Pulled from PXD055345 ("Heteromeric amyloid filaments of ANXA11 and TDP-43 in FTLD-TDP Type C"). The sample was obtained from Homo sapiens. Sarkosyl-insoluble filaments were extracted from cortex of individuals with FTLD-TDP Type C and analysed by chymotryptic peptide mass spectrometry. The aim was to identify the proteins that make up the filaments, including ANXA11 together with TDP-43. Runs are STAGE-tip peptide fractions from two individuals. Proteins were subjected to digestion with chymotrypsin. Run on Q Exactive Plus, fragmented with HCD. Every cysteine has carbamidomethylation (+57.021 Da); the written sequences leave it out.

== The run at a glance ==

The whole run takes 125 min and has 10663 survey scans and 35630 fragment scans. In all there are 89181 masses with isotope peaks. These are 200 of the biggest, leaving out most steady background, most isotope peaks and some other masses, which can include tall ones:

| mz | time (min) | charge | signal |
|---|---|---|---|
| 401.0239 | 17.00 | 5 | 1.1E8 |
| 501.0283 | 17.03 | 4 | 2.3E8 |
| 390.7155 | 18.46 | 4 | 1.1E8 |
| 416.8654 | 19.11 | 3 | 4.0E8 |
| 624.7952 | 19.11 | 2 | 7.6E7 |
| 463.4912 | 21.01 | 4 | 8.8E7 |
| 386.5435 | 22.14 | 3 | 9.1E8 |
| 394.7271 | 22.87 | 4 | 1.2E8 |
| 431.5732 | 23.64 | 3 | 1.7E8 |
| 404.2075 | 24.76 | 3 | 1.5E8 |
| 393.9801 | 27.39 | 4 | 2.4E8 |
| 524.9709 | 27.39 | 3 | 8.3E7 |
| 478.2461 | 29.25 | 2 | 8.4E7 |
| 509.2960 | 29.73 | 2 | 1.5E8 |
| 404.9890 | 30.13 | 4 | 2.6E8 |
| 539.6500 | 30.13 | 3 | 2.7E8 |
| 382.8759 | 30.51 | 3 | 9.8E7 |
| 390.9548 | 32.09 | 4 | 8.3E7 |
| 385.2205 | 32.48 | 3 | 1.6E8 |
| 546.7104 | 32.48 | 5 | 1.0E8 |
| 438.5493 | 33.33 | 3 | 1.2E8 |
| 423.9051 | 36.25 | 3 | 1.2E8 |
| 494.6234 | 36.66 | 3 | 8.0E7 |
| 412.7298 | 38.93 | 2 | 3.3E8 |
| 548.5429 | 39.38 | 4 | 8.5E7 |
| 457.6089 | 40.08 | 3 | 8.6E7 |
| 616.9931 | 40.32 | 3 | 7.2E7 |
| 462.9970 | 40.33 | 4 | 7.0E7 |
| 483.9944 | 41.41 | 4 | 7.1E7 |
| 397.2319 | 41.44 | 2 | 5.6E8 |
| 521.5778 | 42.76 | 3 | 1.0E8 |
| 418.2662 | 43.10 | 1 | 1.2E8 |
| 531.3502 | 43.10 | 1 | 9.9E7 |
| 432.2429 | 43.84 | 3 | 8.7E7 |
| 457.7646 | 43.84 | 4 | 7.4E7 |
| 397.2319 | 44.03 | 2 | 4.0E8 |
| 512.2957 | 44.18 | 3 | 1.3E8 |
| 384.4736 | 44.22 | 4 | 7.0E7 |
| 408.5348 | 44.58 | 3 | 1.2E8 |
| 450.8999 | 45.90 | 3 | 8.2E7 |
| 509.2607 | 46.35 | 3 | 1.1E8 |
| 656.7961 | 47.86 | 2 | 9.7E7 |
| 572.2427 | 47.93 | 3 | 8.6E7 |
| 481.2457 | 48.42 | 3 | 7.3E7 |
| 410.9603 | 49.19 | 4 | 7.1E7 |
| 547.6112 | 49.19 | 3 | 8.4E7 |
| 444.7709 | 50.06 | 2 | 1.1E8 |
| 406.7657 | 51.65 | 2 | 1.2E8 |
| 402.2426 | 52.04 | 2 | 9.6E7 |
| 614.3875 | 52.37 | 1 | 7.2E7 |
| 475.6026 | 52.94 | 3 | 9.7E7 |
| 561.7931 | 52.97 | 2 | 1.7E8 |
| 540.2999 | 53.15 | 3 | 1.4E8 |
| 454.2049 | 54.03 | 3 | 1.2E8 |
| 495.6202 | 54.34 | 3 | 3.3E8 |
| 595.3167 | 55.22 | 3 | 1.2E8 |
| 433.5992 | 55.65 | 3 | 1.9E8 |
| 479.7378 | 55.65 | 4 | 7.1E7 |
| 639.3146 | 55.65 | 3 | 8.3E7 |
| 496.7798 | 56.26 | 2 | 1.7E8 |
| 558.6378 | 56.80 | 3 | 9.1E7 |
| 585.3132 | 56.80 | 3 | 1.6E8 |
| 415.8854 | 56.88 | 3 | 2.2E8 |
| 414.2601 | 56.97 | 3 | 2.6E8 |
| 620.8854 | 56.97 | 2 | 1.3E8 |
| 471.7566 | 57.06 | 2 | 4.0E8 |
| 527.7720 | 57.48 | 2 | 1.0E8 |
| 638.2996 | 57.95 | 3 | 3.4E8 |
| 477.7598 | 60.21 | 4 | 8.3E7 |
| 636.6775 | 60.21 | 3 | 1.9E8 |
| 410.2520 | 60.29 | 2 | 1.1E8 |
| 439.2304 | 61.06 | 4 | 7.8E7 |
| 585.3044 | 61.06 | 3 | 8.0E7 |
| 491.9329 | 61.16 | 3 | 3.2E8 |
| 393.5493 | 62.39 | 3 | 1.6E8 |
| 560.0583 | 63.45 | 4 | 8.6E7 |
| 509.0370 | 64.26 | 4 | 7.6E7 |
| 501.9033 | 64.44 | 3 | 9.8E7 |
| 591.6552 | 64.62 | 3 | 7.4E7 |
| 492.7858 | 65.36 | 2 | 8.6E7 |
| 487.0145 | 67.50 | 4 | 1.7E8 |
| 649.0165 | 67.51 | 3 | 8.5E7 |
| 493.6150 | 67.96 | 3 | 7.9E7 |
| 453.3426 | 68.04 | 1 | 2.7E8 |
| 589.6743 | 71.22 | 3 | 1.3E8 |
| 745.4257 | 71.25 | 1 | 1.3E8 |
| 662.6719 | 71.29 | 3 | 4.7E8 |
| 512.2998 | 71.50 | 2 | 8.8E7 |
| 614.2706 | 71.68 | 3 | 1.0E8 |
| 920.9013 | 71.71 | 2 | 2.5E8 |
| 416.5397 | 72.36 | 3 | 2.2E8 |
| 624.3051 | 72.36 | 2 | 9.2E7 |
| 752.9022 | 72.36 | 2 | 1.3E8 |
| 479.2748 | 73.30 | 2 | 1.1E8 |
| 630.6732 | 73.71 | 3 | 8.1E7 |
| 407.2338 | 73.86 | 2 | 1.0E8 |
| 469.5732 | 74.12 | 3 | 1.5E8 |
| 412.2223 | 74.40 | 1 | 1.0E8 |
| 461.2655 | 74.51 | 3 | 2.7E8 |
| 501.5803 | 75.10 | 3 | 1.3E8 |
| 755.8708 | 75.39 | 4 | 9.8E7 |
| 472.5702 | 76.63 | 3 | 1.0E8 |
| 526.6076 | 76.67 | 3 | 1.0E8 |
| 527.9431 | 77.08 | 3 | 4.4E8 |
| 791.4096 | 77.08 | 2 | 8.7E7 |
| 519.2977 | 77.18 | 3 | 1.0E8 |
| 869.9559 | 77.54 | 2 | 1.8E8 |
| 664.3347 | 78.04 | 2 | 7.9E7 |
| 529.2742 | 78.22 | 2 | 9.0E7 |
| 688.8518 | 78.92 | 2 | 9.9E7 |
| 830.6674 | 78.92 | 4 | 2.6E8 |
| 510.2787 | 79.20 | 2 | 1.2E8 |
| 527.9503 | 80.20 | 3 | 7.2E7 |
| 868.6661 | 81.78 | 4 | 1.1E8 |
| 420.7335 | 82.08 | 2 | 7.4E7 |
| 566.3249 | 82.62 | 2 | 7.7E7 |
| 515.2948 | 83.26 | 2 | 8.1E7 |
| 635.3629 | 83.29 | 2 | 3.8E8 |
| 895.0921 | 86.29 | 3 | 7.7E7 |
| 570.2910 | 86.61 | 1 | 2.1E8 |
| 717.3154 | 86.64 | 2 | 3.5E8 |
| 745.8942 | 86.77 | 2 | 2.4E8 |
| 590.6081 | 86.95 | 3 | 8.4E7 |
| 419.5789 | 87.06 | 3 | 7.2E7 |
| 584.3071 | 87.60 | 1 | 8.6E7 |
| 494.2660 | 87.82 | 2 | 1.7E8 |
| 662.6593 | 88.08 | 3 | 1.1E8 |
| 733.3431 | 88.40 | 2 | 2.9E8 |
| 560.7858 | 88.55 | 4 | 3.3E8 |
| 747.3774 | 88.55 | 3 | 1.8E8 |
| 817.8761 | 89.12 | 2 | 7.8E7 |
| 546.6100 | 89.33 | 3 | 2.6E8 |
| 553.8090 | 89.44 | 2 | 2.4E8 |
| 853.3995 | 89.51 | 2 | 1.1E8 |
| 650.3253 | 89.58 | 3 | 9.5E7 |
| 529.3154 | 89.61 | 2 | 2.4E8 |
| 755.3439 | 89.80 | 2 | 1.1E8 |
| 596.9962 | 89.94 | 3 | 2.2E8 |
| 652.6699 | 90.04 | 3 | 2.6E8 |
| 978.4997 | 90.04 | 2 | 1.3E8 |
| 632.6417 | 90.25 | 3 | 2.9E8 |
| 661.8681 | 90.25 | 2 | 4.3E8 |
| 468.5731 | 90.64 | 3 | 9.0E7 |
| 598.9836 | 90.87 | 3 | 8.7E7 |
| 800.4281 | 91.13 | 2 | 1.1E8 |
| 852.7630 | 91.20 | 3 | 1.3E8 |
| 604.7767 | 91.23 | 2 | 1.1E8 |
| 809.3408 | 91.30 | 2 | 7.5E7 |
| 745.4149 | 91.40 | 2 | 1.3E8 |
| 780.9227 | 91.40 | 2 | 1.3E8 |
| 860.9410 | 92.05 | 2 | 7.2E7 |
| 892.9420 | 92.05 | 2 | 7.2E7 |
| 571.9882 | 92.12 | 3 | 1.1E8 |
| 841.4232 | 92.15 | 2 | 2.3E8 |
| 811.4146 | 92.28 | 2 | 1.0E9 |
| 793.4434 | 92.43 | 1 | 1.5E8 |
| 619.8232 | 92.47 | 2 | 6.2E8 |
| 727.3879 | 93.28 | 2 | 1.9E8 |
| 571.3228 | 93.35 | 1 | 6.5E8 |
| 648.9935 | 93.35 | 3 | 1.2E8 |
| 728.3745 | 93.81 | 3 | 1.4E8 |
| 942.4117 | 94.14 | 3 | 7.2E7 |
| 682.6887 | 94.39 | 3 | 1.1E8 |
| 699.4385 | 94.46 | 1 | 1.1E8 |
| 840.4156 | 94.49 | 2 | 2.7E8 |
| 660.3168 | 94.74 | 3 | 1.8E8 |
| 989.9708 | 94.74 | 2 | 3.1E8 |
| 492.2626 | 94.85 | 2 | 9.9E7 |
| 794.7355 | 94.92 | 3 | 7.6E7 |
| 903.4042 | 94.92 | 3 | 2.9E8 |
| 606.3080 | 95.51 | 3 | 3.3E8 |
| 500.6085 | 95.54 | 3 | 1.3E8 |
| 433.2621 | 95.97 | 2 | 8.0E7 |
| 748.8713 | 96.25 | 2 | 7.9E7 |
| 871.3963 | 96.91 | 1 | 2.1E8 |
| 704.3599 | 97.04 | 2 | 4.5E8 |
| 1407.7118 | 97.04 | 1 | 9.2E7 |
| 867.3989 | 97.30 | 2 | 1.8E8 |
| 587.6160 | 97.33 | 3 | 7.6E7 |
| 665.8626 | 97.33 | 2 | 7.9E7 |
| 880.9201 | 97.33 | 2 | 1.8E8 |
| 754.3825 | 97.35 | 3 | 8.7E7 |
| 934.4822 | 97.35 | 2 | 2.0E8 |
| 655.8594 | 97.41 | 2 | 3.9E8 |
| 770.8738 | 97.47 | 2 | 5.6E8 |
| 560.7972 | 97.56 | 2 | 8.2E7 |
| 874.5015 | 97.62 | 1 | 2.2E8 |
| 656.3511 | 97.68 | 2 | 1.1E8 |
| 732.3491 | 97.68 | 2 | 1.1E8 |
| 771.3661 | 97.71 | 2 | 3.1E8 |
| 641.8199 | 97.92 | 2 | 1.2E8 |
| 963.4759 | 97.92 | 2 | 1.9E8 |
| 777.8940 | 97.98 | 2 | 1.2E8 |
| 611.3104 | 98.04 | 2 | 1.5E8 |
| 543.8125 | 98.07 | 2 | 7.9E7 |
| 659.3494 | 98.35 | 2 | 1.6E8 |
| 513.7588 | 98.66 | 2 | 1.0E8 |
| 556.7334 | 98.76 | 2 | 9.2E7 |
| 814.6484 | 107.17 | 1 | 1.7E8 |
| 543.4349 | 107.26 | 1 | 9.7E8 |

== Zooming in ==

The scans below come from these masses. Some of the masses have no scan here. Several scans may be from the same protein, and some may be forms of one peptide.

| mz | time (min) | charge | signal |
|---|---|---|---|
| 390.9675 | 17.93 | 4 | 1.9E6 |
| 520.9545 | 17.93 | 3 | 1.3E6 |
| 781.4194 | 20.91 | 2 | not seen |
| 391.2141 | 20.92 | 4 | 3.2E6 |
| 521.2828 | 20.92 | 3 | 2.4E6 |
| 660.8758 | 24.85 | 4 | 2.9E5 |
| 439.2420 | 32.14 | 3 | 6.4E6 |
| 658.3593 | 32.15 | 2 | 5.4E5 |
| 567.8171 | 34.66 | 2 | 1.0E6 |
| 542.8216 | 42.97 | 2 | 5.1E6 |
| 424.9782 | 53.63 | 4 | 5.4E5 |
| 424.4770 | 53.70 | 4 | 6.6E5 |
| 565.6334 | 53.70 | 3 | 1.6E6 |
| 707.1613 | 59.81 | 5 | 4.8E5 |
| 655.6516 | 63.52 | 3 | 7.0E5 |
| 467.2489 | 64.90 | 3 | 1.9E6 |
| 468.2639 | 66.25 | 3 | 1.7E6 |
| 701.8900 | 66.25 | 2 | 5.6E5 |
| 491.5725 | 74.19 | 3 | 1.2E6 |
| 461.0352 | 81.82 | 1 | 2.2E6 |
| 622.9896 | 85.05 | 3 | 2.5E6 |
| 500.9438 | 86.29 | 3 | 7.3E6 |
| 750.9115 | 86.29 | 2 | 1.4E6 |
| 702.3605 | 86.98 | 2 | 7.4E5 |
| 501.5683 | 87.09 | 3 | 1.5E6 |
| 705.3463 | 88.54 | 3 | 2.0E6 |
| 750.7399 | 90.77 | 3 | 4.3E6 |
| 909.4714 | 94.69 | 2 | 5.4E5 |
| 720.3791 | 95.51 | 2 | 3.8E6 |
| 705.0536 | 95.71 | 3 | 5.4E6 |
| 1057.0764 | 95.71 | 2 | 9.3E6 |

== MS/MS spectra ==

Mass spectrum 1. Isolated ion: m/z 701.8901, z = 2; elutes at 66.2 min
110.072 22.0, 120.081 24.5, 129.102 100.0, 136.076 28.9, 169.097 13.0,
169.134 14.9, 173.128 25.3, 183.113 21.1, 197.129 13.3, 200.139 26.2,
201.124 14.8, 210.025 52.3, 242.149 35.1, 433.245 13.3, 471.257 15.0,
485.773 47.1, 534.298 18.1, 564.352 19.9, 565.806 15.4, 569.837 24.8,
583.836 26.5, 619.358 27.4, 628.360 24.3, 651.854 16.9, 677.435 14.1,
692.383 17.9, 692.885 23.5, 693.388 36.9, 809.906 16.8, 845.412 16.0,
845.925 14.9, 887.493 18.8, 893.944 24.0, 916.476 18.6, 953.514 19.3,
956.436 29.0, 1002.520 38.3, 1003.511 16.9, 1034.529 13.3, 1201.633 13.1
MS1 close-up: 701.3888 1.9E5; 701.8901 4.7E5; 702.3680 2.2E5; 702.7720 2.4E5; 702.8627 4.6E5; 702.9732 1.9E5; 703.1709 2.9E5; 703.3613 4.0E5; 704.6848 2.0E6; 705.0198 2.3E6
Putative peptide: VTAKDAERAINTL via the M+1 peak (90%)
From: ELAV-like protein 1 (ELAVL1, Q15717)
Interpreted peaks: 173.13 (a_2) | 183.11 (b_2-H2O) | 201.12 (b_2) | 565.81 (y_10++) | 651.85 (y_12++) | 692.38 (precursor-H2O++) | 692.89 (precursor-NH3++) | 693.39 (precursor-NH3++ isotope) | 887.49 (y_8) | 1002.52 (y_9) | 1201.63 (y_11)

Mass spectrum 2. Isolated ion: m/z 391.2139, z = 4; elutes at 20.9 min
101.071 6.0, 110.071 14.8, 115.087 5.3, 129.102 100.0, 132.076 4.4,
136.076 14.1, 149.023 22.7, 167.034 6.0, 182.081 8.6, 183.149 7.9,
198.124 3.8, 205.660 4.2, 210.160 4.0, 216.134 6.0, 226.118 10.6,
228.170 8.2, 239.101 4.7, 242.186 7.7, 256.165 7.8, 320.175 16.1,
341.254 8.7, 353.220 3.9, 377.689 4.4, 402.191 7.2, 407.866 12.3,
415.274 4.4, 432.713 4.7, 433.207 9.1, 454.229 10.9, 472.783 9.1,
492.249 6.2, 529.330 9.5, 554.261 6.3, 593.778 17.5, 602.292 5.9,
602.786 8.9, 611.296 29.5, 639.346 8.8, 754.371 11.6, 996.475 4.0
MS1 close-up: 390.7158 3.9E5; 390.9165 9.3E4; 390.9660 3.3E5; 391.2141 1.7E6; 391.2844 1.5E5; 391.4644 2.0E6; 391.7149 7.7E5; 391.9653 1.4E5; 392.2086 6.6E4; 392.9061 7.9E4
Putative peptide: IKVPQNQN[Deamidated]GKSKGY (99%)
From: Nucleolin (NCL, P19338)
Interpreted peaks: 101.07 (Imm-Q) | 136.08 (Imm-Y) | 182.08 (y_1) | 239.10 (y_2) | 242.19 (b_2) | 320.18 (y_6++) | 341.25 (b_3) | 377.69 (y_7++) | 407.87 (y_11+++) | 432.71 (y_8-H2O++) | 433.21 (y_8-NH3++) | 454.23 (y_4) | 554.26 (y_10-NH3++) | 602.29 (y_11-H2O++) | 602.79 (y_11-NH3++) | 611.30 (y_11++) | 639.35 (y_6) | 754.37 (y_7) | 996.48 (y_9)

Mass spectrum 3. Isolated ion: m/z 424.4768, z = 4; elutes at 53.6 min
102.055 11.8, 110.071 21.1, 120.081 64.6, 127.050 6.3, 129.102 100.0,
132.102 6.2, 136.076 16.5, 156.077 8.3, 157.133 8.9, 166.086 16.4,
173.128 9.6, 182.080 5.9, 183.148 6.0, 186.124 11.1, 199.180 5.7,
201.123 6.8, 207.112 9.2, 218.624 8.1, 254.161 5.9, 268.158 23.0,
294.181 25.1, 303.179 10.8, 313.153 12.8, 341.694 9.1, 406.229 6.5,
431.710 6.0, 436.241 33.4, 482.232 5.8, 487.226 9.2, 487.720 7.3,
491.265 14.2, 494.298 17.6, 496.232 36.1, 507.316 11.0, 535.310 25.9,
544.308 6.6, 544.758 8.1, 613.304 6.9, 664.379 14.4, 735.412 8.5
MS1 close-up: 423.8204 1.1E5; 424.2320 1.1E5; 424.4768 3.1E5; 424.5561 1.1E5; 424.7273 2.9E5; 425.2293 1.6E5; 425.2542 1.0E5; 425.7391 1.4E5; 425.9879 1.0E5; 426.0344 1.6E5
Putative peptide: NGHKPPGSSEPITVKF (90%)
From: ELAV-like protein 1 (ELAVL1, Q15717)
Interpreted peaks: 102.06 (Imm-E) | 110.07 (Imm-H) | 120.08 (Imm-F) | 166.09 (y_1) | 294.18 (y_2) | 431.71 (b_9++) | 487.23 (b_10-H2O++) | 487.72 (b_10-NH3++) | 494.30 (y_4) | 496.23 (b_10++) | 544.76 (b_11++)

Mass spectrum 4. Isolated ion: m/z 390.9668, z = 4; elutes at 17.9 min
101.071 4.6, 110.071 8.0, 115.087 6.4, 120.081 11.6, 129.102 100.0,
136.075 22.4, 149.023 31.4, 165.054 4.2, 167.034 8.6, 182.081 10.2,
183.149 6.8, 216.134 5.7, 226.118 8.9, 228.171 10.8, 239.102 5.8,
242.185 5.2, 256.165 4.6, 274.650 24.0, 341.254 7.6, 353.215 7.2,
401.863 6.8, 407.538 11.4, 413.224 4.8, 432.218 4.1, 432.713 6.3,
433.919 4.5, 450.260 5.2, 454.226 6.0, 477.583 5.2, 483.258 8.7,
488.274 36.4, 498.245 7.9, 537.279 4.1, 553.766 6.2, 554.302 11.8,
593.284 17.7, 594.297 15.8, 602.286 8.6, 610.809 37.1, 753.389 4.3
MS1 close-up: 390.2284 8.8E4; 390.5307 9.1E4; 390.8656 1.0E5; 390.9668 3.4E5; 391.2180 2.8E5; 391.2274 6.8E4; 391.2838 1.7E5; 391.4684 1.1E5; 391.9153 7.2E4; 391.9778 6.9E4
Relative to scan 2, this peptide measures about 0.99 Da lighter. Recurring here: scan 2's b_2, b_3, y_1, y_2 and y_4. Moved by the same mass, divided by the ion's charge: that scan's y_7 to 753.39, y_11++ to 610.81, y_11+++ to 407.54.
Putative peptide: IKVPQNQNGKSKGY (99%)
From: Nucleolin (NCL, P19338)
Interpreted peaks: 101.07 (Imm-Q) | 136.08 (Imm-Y) | 182.08 (y_1) | 239.10 (y_2) | 242.19 (b_2) | 341.25 (b_3) | 407.54 (y_11+++) | 432.22 (y_8-H2O++) | 432.71 (y_8-NH3++) | 454.23 (y_4) | 483.26 (y_13+++) | 498.25 (y_9++) | 553.77 (y_10-NH3++) | 602.29 (y_11-NH3++) | 610.81 (y_11++) | 753.39 (y_7)

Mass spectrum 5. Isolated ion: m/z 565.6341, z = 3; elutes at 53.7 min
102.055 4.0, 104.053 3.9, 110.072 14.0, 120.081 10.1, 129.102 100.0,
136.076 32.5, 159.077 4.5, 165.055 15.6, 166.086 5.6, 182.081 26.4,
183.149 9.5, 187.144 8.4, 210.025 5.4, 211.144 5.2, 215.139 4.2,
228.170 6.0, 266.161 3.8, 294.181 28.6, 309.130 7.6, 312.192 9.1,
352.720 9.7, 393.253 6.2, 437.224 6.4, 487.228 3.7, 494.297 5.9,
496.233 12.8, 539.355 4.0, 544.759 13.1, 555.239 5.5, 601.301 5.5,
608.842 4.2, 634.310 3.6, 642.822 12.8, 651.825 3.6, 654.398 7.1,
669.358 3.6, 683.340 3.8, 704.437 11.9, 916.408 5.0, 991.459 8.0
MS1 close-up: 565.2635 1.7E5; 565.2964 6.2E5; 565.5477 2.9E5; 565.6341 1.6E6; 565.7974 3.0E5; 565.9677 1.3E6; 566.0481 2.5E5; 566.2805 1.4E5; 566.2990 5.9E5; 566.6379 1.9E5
The same neutral mass as scan 3, at another charge and at about the same time. Shared peaks include that scan's b_10++, b_11++, y_1, y_2 and y_4.
Putative peptide: NGHKPPGSSEPITVKF (99%)
From: ELAV-like protein 1 (ELAVL1, Q15717)
Interpreted peaks: 102.06 (Imm-E) | 110.07 (Imm-H) | 120.08 (Imm-F) | 166.09 (y_1) | 294.18 (y_2) | 309.13 (b_3) | 312.19 (internal-PIT) | 352.72 (y_6++) | 393.25 (y_3) | 437.22 (b_4) | 487.23 (b_10-H2O++) | 494.30 (y_4) | 496.23 (b_10++) | 539.36 (internal-PITVK) | 544.76 (b_11++) | 555.24 (internal-PPGSSE) | 601.30 (b_12++) | 642.82 (b_13-H2O++) | 651.83 (b_13++) | 704.44 (y_6) | 991.46 (b_10)

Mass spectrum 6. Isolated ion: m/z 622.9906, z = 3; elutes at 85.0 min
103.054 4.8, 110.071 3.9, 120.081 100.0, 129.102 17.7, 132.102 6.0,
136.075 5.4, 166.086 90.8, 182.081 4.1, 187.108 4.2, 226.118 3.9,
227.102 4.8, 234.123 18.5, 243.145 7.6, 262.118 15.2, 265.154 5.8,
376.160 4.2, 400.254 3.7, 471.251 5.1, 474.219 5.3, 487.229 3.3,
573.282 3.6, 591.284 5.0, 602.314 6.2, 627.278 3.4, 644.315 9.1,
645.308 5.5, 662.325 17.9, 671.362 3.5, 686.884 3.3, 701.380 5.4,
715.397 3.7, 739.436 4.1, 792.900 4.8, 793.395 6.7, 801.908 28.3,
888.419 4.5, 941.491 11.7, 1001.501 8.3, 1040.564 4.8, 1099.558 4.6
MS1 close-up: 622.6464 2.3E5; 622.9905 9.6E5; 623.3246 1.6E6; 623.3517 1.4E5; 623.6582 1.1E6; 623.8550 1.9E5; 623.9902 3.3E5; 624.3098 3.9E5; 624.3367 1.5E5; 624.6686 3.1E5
Putative peptide: NFNKSAPELKTGISDVF (99%)
From: Nucleolin (NCL, P19338)
Interpreted peaks: 120.08 (Imm-F) | 166.09 (y_1) | 227.10 (internal-PE) | 234.12 (a_2) | 243.15 (internal-NK) | 262.12 (b_2) | 265.15 (y_2) | 376.16 (b_3) | 400.25 (internal-LKTG) | 487.23 (b_4-NH3) | 573.28 (b_5-H2O) | 591.28 (b_5) | 644.32 (b_6-H2O) | 662.33 (b_6) | 792.90 (b_15-H2O++) | 793.40 (b_15-NH3++) | 801.91 (b_15++) | 888.42 (b_8) | 1001.50 (b_9)

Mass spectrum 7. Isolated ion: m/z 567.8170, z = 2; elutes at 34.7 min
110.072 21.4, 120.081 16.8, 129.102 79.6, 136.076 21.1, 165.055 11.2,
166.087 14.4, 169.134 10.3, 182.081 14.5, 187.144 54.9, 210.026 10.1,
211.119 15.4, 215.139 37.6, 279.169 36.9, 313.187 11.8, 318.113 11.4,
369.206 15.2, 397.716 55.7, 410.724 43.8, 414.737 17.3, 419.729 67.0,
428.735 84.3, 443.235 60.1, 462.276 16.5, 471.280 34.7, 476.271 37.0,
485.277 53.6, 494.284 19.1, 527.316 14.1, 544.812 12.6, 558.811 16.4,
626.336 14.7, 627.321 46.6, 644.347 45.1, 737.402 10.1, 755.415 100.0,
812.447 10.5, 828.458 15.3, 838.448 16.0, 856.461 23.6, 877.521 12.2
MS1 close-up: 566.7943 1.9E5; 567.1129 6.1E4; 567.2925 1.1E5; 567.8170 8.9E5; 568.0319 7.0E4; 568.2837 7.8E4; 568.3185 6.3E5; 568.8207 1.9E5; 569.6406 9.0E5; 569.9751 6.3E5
Putative peptide: ARSQPSKTLF (99%)
From: Nucleolin (NCL, P19338)
Interpreted peaks: 120.08 (Imm-F) | 166.09 (y_1) | 187.14 (internal-TL-CO) | 211.12 (b_2-NH3) | 215.14 (internal-TL) | 279.17 (y_2) | 313.19 (internal-PSK) | 369.21 (b_7-H2O++) | 419.73 (b_8-H2O++) | 428.74 (b_8++) | 443.24 (b_4) | 476.27 (b_9-H2O++) | 485.28 (b_9++) | 527.32 (internal-PSKTL) | 558.81 (precursor-H2O++) | 627.32 (b_6) | 737.40 (b_7-H2O) | 755.42 (b_7) | 838.45 (b_8-H2O) | 856.46 (b_8)

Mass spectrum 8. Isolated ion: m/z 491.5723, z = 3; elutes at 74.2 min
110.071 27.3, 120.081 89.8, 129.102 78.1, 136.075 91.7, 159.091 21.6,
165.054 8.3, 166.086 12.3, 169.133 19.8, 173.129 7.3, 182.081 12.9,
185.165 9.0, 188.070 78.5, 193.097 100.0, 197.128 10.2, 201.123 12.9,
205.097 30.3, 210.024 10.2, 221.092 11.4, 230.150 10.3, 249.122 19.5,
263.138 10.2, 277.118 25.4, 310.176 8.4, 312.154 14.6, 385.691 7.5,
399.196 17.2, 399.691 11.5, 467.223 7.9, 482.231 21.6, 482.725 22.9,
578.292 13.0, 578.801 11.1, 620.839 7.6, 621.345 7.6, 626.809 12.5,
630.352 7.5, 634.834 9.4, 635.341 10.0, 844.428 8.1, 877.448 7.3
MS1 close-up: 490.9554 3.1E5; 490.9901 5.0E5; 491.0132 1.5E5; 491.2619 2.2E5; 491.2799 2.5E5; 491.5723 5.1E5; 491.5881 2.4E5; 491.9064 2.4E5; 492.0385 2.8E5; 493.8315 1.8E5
Putative peptide: GYFEVTHDITKY (90%)
From: Catalase (CAT, P04040)
Interpreted peaks: 110.07 (Imm-H) | 120.08 (Imm-F) | 136.08 (Imm-Y) | 173.13 (internal-VT-CO) | 182.08 (y_1) | 193.10 (a_2) | 201.12 (internal-VT) | 221.09 (b_2) | 230.15 (internal-TK) | 249.12 (internal-FE-CO) | 277.12 (internal-FE) | 310.18 (y_2) | 467.22 (internal-EVTH) | 626.81 (y_10++)

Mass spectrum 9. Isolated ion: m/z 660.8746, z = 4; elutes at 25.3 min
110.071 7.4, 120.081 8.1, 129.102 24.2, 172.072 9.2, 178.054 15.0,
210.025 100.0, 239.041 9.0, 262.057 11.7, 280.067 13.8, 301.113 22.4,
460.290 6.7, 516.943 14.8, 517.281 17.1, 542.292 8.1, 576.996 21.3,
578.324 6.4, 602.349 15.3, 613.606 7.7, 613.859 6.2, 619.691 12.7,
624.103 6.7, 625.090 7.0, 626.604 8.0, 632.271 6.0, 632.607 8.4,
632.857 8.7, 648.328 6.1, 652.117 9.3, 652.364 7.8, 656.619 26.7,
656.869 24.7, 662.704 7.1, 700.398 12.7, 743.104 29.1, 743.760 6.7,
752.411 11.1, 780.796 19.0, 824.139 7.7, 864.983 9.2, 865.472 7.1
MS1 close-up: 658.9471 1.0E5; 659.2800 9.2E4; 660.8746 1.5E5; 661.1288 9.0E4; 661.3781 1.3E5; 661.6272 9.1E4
Putative peptide: GNEIKLEKPKGKDSKKERDARTL (90%)
From: Nucleolin (NCL, P19338)
Interpreted peaks: 172.07 (b_2) | 301.11 (b_3) | 460.29 (y_4) | 542.29 (b_5) | 577.00 (y_15+++) | 602.35 (y_10++) | 619.69 (y_16+++) | 656.62 (precursor-NH3++++) | 656.87 (precursor-NH3++++ isotope) | 662.70 (y_17+++) | 700.40 (y_18+++) | 743.10 (y_19+++) | 752.41 (y_13++) | 780.80 (y_20+++) | 864.98 (y_15++)

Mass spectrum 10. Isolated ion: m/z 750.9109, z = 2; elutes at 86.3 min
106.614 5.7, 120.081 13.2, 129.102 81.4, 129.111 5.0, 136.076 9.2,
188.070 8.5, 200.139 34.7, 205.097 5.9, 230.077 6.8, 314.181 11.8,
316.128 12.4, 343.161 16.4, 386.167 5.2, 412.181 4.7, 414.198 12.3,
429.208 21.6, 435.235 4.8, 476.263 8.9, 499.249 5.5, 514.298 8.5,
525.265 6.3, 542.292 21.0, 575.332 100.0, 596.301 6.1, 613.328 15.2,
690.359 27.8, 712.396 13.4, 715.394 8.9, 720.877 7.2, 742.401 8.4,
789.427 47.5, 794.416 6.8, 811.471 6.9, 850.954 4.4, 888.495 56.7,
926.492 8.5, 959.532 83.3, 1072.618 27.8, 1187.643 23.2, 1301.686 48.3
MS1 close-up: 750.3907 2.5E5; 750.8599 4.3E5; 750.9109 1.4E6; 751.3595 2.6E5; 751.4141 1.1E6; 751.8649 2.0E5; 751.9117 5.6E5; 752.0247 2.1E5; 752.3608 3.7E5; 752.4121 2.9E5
Putative peptide: AKNDLAVVDVRIGM (99%)
From: Nucleolin (NCL, P19338)
Interpreted peaks: 200.14 (b_2) | 230.08 (internal-ND) | 314.18 (b_3) | 343.16 (internal-NDL) | 412.18 (b_4-NH3) | 414.20 (internal-NDLA) | 429.21 (b_4) | 476.26 (y_4) | 514.30 (a_5) | 525.27 (b_5-NH3) | 542.29 (b_5) | 575.33 (y_5) | 596.30 (b_6-NH3) | 613.33 (b_6) | 690.36 (y_6) | 712.40 (b_7) | 715.39 (y_13++) | 742.40 (precursor-NH3++) | 789.43 (y_7) | 811.47 (b_8) | 888.50 (y_8) | 926.49 (b_9) | 959.53 (y_9) | 1072.62 (y_10) | 1187.64 (y_11) | 1301.69 (y_12)

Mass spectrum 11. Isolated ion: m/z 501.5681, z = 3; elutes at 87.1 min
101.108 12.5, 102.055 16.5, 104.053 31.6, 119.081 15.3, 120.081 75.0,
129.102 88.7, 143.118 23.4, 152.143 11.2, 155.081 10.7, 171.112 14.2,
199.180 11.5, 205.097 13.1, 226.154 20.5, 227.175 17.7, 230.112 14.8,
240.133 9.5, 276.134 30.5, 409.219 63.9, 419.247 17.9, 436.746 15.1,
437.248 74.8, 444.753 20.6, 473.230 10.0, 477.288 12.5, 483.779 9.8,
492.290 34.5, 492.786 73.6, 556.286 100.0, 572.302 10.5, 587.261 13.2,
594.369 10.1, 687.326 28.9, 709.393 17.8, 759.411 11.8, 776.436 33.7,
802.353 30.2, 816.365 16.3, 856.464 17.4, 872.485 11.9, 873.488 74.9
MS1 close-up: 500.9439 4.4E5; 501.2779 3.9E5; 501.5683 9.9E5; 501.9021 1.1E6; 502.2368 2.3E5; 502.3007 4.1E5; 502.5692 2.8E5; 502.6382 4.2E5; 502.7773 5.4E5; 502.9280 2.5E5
Putative peptide: TQKDVEDMFSRF (99%)
From: ELAV-like protein 1 (ELAVL1, Q15717)
Interpreted peaks: 101.11 (Imm-K) | 102.06 (Imm-E) | 104.05 (Imm-M) | 120.08 (Imm-F) | 230.11 (b_2) | 409.22 (y_3) | 473.23 (b_4) | 556.29 (y_4) | 572.30 (b_5) | 687.33 (y_5) | 802.35 (y_6) | 816.37 (b_7)

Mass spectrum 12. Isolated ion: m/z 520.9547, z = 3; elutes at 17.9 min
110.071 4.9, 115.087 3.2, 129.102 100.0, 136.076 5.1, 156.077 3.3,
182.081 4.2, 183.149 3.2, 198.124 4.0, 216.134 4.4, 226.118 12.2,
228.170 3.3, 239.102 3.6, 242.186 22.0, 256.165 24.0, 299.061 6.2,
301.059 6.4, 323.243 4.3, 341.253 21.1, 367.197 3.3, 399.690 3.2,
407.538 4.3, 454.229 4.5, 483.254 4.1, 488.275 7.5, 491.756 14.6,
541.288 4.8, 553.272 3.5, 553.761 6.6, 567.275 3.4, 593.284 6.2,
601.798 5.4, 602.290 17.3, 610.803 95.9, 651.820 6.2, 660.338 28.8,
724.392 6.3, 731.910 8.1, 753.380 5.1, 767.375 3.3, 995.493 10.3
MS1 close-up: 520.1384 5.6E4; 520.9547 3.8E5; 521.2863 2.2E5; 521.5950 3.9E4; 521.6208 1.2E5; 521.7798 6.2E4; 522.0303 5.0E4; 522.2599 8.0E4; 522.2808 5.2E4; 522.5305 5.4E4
Same neutral mass as scan 4, in a different charge state and at about the same time. Recurring here: that scan's b_2, b_3, y_1, y_2, y_4, y_7, y_11++ and y_11+++.
Putative peptide: IKVPQNQNGKSKGY (99%)
From: Nucleolin (NCL, P19338)
Interpreted peaks: 136.08 (Imm-Y) | 182.08 (y_1) | 198.12 (internal-PQ-CO) | 216.13 (internal-KS) | 226.12 (internal-PQ) | 228.17 (internal-KV) | 239.10 (y_2) | 242.19 (b_2) | 323.24 (b_3-H2O) | 341.25 (b_3) | 367.20 (y_3) | 407.54 (y_11+++) | 454.23 (y_4) | 553.27 (y_10-H2O++) | 553.76 (y_10-NH3++) | 601.80 (y_11-H2O++) | 602.29 (y_11-NH3++) | 610.80 (y_11++) | 651.82 (y_12-NH3++) | 660.34 (y_12++) | 724.39 (y_13++) | 753.38 (y_7) | 995.49 (y_9)

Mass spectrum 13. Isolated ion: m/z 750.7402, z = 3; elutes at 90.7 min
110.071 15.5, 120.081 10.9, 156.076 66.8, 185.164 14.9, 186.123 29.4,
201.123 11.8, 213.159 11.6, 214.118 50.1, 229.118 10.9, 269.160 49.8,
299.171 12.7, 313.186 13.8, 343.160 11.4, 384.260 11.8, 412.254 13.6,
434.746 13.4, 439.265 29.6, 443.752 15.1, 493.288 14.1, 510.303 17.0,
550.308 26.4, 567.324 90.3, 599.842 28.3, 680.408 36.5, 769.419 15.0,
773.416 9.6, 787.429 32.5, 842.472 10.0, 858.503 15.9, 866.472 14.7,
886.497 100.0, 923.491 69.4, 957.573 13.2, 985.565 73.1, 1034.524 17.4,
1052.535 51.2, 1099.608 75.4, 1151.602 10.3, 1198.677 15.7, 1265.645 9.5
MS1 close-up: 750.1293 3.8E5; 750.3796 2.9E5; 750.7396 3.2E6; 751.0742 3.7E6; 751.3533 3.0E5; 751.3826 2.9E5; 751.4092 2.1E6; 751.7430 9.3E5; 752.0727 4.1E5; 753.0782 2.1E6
Putative peptide: IVDRTTTVVNVEGDALGAGILH (99%)
From: Neutral amino acid transporter A (SLC1A4, P43007)
Interpreted peaks: 110.07 (Imm-H) | 156.08 (y_1) | 185.16 (a_2) | 186.12 (internal-VN-CO) | 201.12 (internal-TV) | 213.16 (b_2) | 214.12 (internal-VN) | 229.12 (internal-VE) | 269.16 (y_2) | 299.17 (internal-LGAG) | 313.19 (internal-VVN) | 343.16 (internal-NVE) | 412.25 (internal-VVNV) | 434.75 (b_8-H2O++) | 439.27 (y_4) | 443.75 (b_8++) | 493.29 (b_9++) | 510.30 (y_5) | 550.31 (b_10++) | 567.32 (y_6) | 599.84 (b_11++) | 680.41 (y_7) | 769.42 (b_7-H2O) | 787.43 (b_7) | 858.50 (a_8) | 866.47 (y_9) | 886.50 (b_8) | 923.49 (y_10) | 957.57 (a_9) | 985.57 (b_9) | 1034.52 (y_11-H2O) | 1052.54 (y_11) | 1099.61 (b_10) | 1151.60 (y_12) | 1198.68 (b_11) | 1265.65 (y_13)

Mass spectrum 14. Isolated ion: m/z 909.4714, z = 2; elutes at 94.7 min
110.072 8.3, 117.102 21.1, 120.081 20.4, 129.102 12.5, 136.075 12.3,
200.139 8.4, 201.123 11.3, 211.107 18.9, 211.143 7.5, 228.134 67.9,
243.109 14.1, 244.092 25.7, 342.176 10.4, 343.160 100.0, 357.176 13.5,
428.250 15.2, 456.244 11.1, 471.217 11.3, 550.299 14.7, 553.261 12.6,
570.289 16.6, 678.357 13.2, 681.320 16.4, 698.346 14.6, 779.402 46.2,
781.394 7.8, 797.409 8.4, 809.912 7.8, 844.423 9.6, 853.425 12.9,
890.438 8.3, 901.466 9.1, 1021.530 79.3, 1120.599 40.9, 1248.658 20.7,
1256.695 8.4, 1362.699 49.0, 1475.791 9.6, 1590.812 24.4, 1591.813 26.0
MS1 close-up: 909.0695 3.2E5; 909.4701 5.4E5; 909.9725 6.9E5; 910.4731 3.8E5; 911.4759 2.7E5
Putative peptide: VQDINQVLETQRDFL (99%)
From: Kalirin (KALRN, O60229)
Interpreted peaks: 120.08 (Imm-F) | 200.14 (a_2) | 211.11 (b_2-NH3) | 228.13 (b_2) | 243.11 (internal-NQ) | 244.09 (internal-QD) | 342.18 (internal-NQV) | 343.16 (b_3) | 357.18 (internal-QDI) | 428.25 (a_4) | 456.24 (b_4) | 471.22 (internal-QDIN) | 550.30 (y_4) | 553.26 (b_5-NH3) | 570.29 (b_5) | 678.36 (y_5) | 681.32 (b_6-NH3) | 698.35 (b_6) | 779.40 (y_6) | 797.41 (b_7) | 890.44 (y_7-H2O) | 1021.53 (y_8) | 1120.60 (y_9) | 1248.66 (y_10) | 1362.70 (y_11) | 1475.79 (y_12) | 1590.81 (y_13) | 1591.81 (y_13 isotope)

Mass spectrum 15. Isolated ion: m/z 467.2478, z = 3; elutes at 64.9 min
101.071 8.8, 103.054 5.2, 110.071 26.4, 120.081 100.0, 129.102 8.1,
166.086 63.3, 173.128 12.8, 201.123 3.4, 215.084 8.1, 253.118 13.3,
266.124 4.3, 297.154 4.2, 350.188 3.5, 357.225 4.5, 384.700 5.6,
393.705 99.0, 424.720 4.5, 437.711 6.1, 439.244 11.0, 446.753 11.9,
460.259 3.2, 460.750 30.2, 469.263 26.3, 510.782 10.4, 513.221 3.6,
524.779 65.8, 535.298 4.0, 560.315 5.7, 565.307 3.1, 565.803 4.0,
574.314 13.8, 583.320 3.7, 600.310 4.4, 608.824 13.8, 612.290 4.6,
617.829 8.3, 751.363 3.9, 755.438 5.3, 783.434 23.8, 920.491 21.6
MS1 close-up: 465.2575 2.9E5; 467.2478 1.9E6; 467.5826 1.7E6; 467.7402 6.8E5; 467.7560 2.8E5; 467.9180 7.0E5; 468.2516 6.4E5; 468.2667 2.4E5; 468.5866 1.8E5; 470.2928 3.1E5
Putative peptide: SLRPESLHQVSF (99%)
From: Catalase (CAT, P04040)
Interpreted peaks: 101.07 (Imm-Q) | 110.07 (Imm-H) | 120.08 (Imm-F) | 166.09 (y_1) | 173.13 (a_2) | 201.12 (b_2) | 253.12 (y_2) | 266.12 (internal-HQ) | 357.23 (b_3) | 460.75 (b_8++) | 524.78 (b_9++) | 565.31 (b_5-H2O) | 565.80 (b_10-NH3++) | 574.31 (b_10++) | 583.32 (b_5) | 600.31 (y_10++) | 608.82 (b_11-H2O++) | 617.83 (b_11++) | 755.44 (a_7) | 783.43 (b_7) | 920.49 (b_8)

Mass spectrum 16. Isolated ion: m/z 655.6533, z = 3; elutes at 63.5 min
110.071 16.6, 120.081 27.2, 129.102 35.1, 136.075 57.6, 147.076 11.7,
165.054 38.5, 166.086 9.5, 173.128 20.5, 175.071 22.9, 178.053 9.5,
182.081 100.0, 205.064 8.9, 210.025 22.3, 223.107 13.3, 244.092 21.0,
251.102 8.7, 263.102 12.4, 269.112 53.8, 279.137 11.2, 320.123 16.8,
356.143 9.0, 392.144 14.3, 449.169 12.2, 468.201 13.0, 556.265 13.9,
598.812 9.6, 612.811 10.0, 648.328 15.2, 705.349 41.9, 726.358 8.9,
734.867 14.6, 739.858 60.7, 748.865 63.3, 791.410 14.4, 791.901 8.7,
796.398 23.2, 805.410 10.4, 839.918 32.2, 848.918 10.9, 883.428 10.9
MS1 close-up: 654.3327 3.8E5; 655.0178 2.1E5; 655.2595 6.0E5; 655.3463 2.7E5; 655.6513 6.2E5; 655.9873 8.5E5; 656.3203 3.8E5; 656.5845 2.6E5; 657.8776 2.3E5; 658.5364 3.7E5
Putative peptide: FDEIQQRHGLANSISSY (99%)
From: Kalirin (KALRN, O60229) (or a close relative)
Interpreted peaks: 110.07 (Imm-H) | 120.08 (Imm-F) | 136.08 (Imm-Y) | 147.08 (internal-SS-CO) | 175.07 (internal-SS) | 182.08 (y_1) | 251.10 (y_2-H2O) | 263.10 (b_2) | 269.11 (y_2) | 356.14 (y_3) | 392.14 (b_3) | 556.27 (y_5) | 612.81 (b_10++) | 648.33 (b_11++) | 705.35 (b_12++) | 739.86 (b_13-H2O++) | 748.87 (b_13++) | 796.40 (b_14-H2O++) | 805.41 (b_14++) | 839.92 (b_15-H2O++) | 848.92 (b_15++) | 883.43 (b_16-H2O++)

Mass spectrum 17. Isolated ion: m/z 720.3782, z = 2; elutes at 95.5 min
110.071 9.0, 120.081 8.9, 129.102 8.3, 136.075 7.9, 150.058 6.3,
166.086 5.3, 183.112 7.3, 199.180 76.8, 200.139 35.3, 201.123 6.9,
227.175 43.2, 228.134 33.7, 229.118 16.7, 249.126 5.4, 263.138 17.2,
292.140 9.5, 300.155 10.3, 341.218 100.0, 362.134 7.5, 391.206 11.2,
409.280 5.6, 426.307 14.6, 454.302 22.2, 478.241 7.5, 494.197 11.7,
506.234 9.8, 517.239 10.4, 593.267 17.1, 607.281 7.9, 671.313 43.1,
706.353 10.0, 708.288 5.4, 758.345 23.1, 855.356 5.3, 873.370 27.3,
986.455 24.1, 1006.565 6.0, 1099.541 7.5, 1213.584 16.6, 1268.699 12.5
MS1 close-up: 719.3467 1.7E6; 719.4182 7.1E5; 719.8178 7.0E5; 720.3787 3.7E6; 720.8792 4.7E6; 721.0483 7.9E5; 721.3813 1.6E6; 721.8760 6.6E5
Putative peptide: LINLIDSPGHVDF (99%)
From: Elongation factor 2 (EEF2, P13639) (or a close relative)
Interpreted peaks: 110.07 (Imm-H) | 120.08 (Imm-F) | 166.09 (y_1) | 199.18 (a_2) | 200.14 (internal-IN-CO) | 201.12 (internal-ID-CO) | 227.18 (b_2) | 228.13 (internal-IN) | 229.12 (internal-ID) | 292.14 (internal-PGH) | 341.22 (b_3) | 391.21 (internal-PGHV) | 426.31 (a_4) | 454.30 (b_4) | 506.23 (internal-PGHVD) | 517.24 (y_4) | 671.31 (y_6) | 758.35 (y_7) | 855.36 (y_8-H2O) | 873.37 (y_8) | 986.46 (y_9) | 1099.54 (y_10) | 1213.58 (y_11)

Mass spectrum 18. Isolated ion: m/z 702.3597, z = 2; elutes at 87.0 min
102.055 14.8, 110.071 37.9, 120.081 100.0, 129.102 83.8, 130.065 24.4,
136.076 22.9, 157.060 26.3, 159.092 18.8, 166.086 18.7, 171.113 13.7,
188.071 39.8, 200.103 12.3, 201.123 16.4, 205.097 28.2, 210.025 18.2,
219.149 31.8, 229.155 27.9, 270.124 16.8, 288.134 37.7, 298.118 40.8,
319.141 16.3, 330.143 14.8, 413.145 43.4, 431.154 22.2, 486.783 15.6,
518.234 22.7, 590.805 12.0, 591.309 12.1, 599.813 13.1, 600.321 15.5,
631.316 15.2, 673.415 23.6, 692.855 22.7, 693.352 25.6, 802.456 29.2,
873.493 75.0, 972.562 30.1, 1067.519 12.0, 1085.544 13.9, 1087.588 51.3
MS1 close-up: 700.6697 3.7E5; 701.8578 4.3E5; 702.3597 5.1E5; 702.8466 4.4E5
Putative peptide: EWDVAEARKIW via the M+1 peak (99%)
From: Elongation factor 2 (EEF2, P13639)
Interpreted peaks: 102.06 (a_1) | 159.09 (Imm-W) | 171.11 (internal-VA) | 205.10 (y_1) | 288.13 (a_2) | 298.12 (b_2-H2O) | 413.15 (b_3-H2O) | 431.15 (b_3) | 486.78 (y_8++) | 590.81 (b_10-H2O++) | 591.31 (b_10-H2O++ isotope) | 599.81 (b_10++) | 673.42 (y_5) | 692.86 (precursor-H2O++) | 693.35 (precursor-NH3++) | 802.46 (y_6) | 873.49 (y_7) | 972.56 (y_8) | 1067.52 (b_9-H2O) | 1085.54 (b_9) | 1087.59 (y_9)

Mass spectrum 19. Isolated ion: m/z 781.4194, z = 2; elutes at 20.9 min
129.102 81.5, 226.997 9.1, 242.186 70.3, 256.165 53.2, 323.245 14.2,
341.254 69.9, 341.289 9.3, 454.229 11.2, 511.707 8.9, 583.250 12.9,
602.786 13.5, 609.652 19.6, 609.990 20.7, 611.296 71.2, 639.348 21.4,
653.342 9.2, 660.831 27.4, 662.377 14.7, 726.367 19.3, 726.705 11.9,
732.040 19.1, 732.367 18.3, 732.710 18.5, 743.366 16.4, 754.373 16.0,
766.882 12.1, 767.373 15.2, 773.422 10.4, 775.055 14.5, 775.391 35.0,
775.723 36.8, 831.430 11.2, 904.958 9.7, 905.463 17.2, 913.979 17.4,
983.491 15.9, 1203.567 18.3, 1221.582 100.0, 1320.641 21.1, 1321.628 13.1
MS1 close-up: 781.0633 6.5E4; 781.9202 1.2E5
Same neutral mass as scan 2, at another charge and at about the same time. Shared peaks include that scan's b_2, b_3, y_4, y_6, y_7 and y_11++.
Putative peptide: IKVPQNQN[Deamidated]GKSKGY (90%)
From: Nucleolin (NCL, P19338)
Interpreted peaks: 242.19 (b_2) | 323.25 (b_3-H2O) | 341.25 (b_3) | 454.23 (y_4) | 583.25 (internal-PQNQN[Deamidated]) | 602.79 (y_11-NH3++) | 611.30 (y_11++) | 639.35 (y_6) | 660.83 (y_12++) | 662.38 (b_12++) | 754.37 (y_7) | 1203.57 (y_11-H2O) | 1221.58 (y_11) | 1320.64 (y_12)

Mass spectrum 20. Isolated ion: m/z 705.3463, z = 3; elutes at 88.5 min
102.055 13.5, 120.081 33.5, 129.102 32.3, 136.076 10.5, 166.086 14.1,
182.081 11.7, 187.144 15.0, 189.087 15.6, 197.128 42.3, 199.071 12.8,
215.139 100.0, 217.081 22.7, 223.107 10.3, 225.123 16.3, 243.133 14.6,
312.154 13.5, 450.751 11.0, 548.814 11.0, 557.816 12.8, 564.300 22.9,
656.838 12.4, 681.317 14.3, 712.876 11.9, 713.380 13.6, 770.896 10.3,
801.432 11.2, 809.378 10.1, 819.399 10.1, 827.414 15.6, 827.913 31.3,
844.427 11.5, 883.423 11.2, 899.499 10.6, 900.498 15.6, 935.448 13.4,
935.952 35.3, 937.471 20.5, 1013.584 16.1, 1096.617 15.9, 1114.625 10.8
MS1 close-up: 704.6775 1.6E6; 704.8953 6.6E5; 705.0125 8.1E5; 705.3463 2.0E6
Putative peptide: ELSENDLNFIKQSKDGAGF via the M+2 peak (90%)
From: Elongation factor 2 (EEF2, P13639)
Interpreted peaks: 102.06 (a_1) | 120.08 (Imm-F) | 166.09 (y_1) | 189.09 (internal-SE-CO) | 199.07 (internal-SE-H2O) | 215.14 (a_2) | 217.08 (internal-SE) | 223.11 (y_2) | 225.12 (b_2-H2O) | 243.13 (b_2) | 312.15 (b_3-H2O) | 681.32 (y_7) | 712.88 (y_13++) | 713.38 (y_13++ isotope) | 809.38 (y_8) | 827.41 (y_15++) | 827.91 (y_15++ isotope) | 883.42 (y_16-NH3++) | 935.45 (y_17++) | 935.95 (y_17++ isotope) | 937.47 (y_9)

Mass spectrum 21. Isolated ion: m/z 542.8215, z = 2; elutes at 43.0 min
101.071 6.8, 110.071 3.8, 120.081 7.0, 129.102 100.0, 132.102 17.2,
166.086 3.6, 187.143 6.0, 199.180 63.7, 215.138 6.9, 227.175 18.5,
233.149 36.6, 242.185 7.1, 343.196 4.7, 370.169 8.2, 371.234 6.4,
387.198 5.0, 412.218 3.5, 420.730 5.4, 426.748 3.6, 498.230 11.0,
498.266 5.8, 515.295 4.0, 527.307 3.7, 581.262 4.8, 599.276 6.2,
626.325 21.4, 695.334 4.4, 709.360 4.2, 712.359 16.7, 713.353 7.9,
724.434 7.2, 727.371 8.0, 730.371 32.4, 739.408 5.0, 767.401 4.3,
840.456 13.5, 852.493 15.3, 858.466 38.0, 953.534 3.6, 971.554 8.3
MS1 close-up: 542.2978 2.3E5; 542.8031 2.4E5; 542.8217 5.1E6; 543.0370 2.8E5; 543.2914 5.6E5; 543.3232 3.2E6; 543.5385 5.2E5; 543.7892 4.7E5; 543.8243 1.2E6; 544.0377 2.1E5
Putative peptide: IIKPGSGAQTL (98%)
From: Neutral amino acid transporter A (SLC1A4, P43007)
Interpreted peaks: 101.07 (Imm-Q) | 132.10 (y_1) | 199.18 (a_2) | 215.14 (y_2-H2O) | 227.18 (b_2) | 233.15 (y_2) | 242.19 (internal-IK) | 343.20 (y_3-H2O) | 370.17 (internal-PGSGA) | 420.73 (y_9-H2O++) | 426.75 (b_9++) | 498.23 (internal-PGSGAQ) | 712.36 (y_8-H2O) | 724.43 (b_8) | 730.37 (y_8) | 840.46 (y_9-H2O) | 852.49 (b_9) | 858.47 (y_9) | 953.53 (b_10) | 971.55 (y_10)

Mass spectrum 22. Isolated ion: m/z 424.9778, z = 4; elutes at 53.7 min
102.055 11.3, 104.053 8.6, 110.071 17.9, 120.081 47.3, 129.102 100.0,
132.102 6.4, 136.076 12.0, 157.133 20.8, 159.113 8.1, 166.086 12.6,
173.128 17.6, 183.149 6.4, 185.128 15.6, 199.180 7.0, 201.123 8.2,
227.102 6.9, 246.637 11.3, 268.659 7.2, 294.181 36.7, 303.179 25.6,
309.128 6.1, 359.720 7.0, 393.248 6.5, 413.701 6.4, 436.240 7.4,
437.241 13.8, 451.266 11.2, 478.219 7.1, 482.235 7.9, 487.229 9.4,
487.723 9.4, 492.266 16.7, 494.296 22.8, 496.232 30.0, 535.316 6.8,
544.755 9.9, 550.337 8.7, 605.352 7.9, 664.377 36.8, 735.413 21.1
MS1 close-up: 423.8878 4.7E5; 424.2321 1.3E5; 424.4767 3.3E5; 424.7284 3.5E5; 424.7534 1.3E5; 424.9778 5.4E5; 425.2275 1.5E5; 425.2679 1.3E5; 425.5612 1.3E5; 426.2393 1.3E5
Putative peptide: NGHKPPGSSEPITVKF via the M+2 peak (90%)
From: ELAV-like protein 1 (ELAVL1, Q15717)
Interpreted peaks: 102.06 (Imm-E) | 110.07 (Imm-H) | 120.08 (Imm-F) | 166.09 (y_1) | 294.18 (y_2) | 309.13 (b_3) | 393.25 (y_3) | 487.23 (b_10-H2O++) | 487.72 (b_10-NH3++) | 494.30 (y_4) | 496.23 (b_10++) | 544.76 (b_11++)

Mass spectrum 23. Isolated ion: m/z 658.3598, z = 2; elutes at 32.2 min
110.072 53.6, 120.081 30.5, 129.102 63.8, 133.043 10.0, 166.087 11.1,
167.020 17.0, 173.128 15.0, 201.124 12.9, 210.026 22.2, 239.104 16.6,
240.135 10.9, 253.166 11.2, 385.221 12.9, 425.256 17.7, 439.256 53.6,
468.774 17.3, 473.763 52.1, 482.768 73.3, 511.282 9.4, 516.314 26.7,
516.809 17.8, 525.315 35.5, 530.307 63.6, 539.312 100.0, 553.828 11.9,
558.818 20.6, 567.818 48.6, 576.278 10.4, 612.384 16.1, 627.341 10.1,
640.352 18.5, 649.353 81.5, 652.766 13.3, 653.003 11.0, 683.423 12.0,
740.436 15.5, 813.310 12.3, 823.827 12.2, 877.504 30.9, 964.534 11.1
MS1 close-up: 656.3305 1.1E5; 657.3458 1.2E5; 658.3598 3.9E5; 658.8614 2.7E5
Putative peptide: IRDKVAGHSLGY (99%)
From: ELAV-like protein 1 (ELAVL1, Q15717)
Interpreted peaks: 110.07 (Imm-H) | 173.13 (internal-SL-CO) | 201.12 (internal-SL) | 239.10 (y_2) | 253.17 (b_2-NH3) | 385.22 (b_3) | 439.26 (b_8++) | 473.76 (b_9-H2O++) | 482.77 (b_9++) | 530.31 (b_10-H2O++) | 539.31 (b_10++) | 558.82 (b_11-H2O++) | 567.82 (b_11++) | 576.28 (y_5) | 612.38 (b_5) | 649.35 (precursor-H2O++) | 683.42 (b_6) | 740.44 (b_7) | 877.50 (b_8) | 964.53 (b_9)

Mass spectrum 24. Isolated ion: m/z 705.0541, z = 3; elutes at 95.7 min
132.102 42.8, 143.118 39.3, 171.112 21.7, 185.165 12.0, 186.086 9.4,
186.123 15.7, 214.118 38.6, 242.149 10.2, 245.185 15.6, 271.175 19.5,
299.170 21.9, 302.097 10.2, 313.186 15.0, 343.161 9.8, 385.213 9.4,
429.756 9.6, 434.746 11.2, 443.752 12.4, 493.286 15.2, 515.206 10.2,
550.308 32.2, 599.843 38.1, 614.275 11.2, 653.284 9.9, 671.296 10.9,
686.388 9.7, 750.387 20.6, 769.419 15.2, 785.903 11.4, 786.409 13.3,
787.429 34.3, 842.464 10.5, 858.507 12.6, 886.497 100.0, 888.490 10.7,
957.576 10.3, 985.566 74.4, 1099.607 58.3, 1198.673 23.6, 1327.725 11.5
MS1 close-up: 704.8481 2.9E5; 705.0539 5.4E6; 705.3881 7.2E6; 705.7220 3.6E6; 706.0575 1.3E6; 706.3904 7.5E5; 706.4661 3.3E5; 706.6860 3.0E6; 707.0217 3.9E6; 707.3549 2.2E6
Compared with scan 13, the neutral mass is about 137.06 Da lighter. The peaks in common include that scan's b_8, b_8++, b_9, b_9++, b_10, b_10++, b_11 and b_11++. Shifted by that mass: that scan's y_2 to 132.10 (y_1 here).
Putative peptide: IVDRTTTVVNVEGDALGAGIL (99%)
From: Neutral amino acid transporter A (SLC1A4, P43007)
Interpreted peaks: 132.10 (y_1) | 143.12 (internal-LG-CO) | 171.11 (internal-LG) | 185.17 (a_2) | 186.09 (internal-GAG) | 186.12 (internal-VN-CO) | 214.12 (internal-VN) | 242.15 (internal-ALG) | 245.19 (y_2) | 299.17 (internal-LGAG) | 302.10 (internal-EGD) | 313.19 (internal-VVN) | 343.16 (internal-NVE) | 385.21 (b_7-H2O++) | 434.75 (b_8-H2O++) | 443.75 (b_8++) | 493.29 (b_9++) | 550.31 (b_10++) | 599.84 (b_11++) | 686.39 (b_6) | 750.39 (b_14++) | 769.42 (b_7-H2O) | 785.90 (b_15++) | 786.41 (b_15++ isotope) | 787.43 (b_7) | 858.51 (a_8) | 886.50 (b_8) | 957.58 (a_9) | 985.57 (b_9) | 1099.61 (b_10) | 1198.67 (b_11) | 1327.73 (b_12)

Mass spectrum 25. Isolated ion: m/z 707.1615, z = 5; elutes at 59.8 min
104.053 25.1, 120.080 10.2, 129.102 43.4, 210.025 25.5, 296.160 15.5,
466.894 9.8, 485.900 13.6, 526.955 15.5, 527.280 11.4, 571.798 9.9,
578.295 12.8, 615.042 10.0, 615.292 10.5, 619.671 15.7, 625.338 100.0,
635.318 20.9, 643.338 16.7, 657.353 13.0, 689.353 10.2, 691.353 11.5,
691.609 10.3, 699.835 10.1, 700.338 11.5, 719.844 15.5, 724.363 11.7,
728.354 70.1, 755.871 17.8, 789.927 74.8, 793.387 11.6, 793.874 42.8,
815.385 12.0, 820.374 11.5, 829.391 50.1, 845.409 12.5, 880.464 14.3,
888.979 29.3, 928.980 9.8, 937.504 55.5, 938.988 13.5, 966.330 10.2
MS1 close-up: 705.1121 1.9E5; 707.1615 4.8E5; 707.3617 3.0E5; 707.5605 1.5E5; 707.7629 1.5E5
Putative peptide: RGSLKDPAGCLNEGMAPPTPPKNPEEEQKAKAL via the M+1 peak (90%)
From: Kalirin (KALRN, O60229)
Interpreted peaks: 104.05 (Imm-M) | 296.16 (internal-PPT) | 466.89 (b_13+++) | 485.90 (b_14+++) | 526.96 (y_14+++) | 571.80 (y_10++) | 578.30 (b_11++) | 625.34 (y_17+++) | 635.32 (b_12++) | 699.84 (b_13++) | 700.34 (b_13++ isotope) | 719.84 (b_14-NH3++) | 728.35 (b_14++) | 789.93 (y_14++) | 793.87 (b_15++) | 820.37 (b_16-H2O++) | 829.39 (b_16++) | 880.46 (y_16-NH3++) | 888.98 (y_16++) | 928.98 (y_17-NH3++) | 937.50 (y_17++)

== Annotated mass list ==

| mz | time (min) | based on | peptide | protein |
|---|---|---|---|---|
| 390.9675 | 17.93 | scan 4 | IKVPQNQNGKSKGY | NCL |
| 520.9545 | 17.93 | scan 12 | IKVPQNQNGKSKGY | NCL |
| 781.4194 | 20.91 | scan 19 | IKVPQNQN[Deamidated]GKSKGY | NCL |
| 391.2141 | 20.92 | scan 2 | IKVPQNQN[Deamidated]GKSKGY | NCL |
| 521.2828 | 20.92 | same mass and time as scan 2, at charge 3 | IKVPQNQN[Deamidated]GKSKGY | NCL |
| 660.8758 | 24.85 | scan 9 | GNEIKLEKPKGKDSKKERDARTL | NCL |
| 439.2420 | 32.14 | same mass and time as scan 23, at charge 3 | IRDKVAGHSLGY | ELAVL1 |
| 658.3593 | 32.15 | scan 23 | IRDKVAGHSLGY | ELAVL1 |
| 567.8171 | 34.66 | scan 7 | ARSQPSKTLF | NCL |
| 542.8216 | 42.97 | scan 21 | IIKPGSGAQTL | SLC1A4 |
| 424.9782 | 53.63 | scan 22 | NGHKPPGSSEPITVKF via the M+2 peak | ELAVL1 |
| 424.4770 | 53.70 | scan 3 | NGHKPPGSSEPITVKF | ELAVL1 |
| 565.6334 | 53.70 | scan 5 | NGHKPPGSSEPITVKF | ELAVL1 |
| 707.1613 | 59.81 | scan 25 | RGSLKDPAGCLNEGMAPPTPPKNPEEEQKAKAL via the M+1 peak | KALRN |
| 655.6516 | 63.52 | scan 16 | FDEIQQRHGLANSISSY | KALRN (or a close relative) |
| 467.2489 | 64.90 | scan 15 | SLRPESLHQVSF | CAT |
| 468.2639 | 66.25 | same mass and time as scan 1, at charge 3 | VTAKDAERAINTL via the M+1 peak | ELAVL1 |
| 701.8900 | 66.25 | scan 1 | VTAKDAERAINTL via the M+1 peak | ELAVL1 |
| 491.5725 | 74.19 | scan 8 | GYFEVTHDITKY | CAT |
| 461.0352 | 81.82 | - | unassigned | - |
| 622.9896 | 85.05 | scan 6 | NFNKSAPELKTGISDVF | NCL |
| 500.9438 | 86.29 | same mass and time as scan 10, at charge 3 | AKNDLAVVDVRIGM | NCL |
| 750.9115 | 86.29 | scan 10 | AKNDLAVVDVRIGM | NCL |
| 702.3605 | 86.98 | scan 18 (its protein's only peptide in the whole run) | EWDVAEARKIW via the M+1 peak | EEF2 (rests on one peptide) |
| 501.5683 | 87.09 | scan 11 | TQKDVEDMFSRF | ELAVL1 |
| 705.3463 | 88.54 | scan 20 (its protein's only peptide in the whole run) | ELSENDLNFIKQSKDGAGF via the M+2 peak | EEF2 (rests on one peptide) |
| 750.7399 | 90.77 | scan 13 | IVDRTTTVVNVEGDALGAGILH | SLC1A4 |
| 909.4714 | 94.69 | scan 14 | VQDINQVLETQRDFL | KALRN |
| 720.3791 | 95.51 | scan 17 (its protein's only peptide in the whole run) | LINLIDSPGHVDF | EEF2 (or a close relative) (rests on one peptide) |
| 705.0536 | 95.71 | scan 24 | IVDRTTTVVNVEGDALGAGIL | SLC1A4 |
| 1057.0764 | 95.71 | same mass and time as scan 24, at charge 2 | IVDRTTTVVNVEGDALGAGIL | SLC1A4 |

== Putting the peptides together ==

- Scans 1, 3, 5, 11, 22 and 23: 4 peptides of ELAV-like protein 1 (ELAVL1, Q15717). These scans cover residues 52-63, 69-81, 118-129 and 168-183 of its 326 residues.
- Scans 2, 4, 6, 7, 9, 10, 12 and 19: 5 peptides of Nucleolin (NCL, P19338). These scans cover residues 315-345, 373-395, 512-525 and 566-575 of its 710 residues.
- Scans 8 and 15: 2 peptides of Catalase (CAT, P04040). These scans cover residues 83-94 and 187-198 of its 527 residues.
- Scans 13, 21 and 24: 3 peptides of Neutral amino acid transporter A (SLC1A4, P43007). These scans cover residues 138-148 and 454-475 of its 532 residues.
- Scans 14, 16 and 25: 3 peptides of Kalirin (KALRN, O60229). These scans cover residues 1394-1410, 1895-1927 and 2218-2232 of its 2986 residues. 1 of the peptides could also come from a close relative.
- Scans 17, 18 and 20: 3 peptides of Elongation factor 2 (EEF2, P13639). These scans cover residues 80-111 and 640-650 of its 858 residues. 1 of the peptides could also come from a close relative.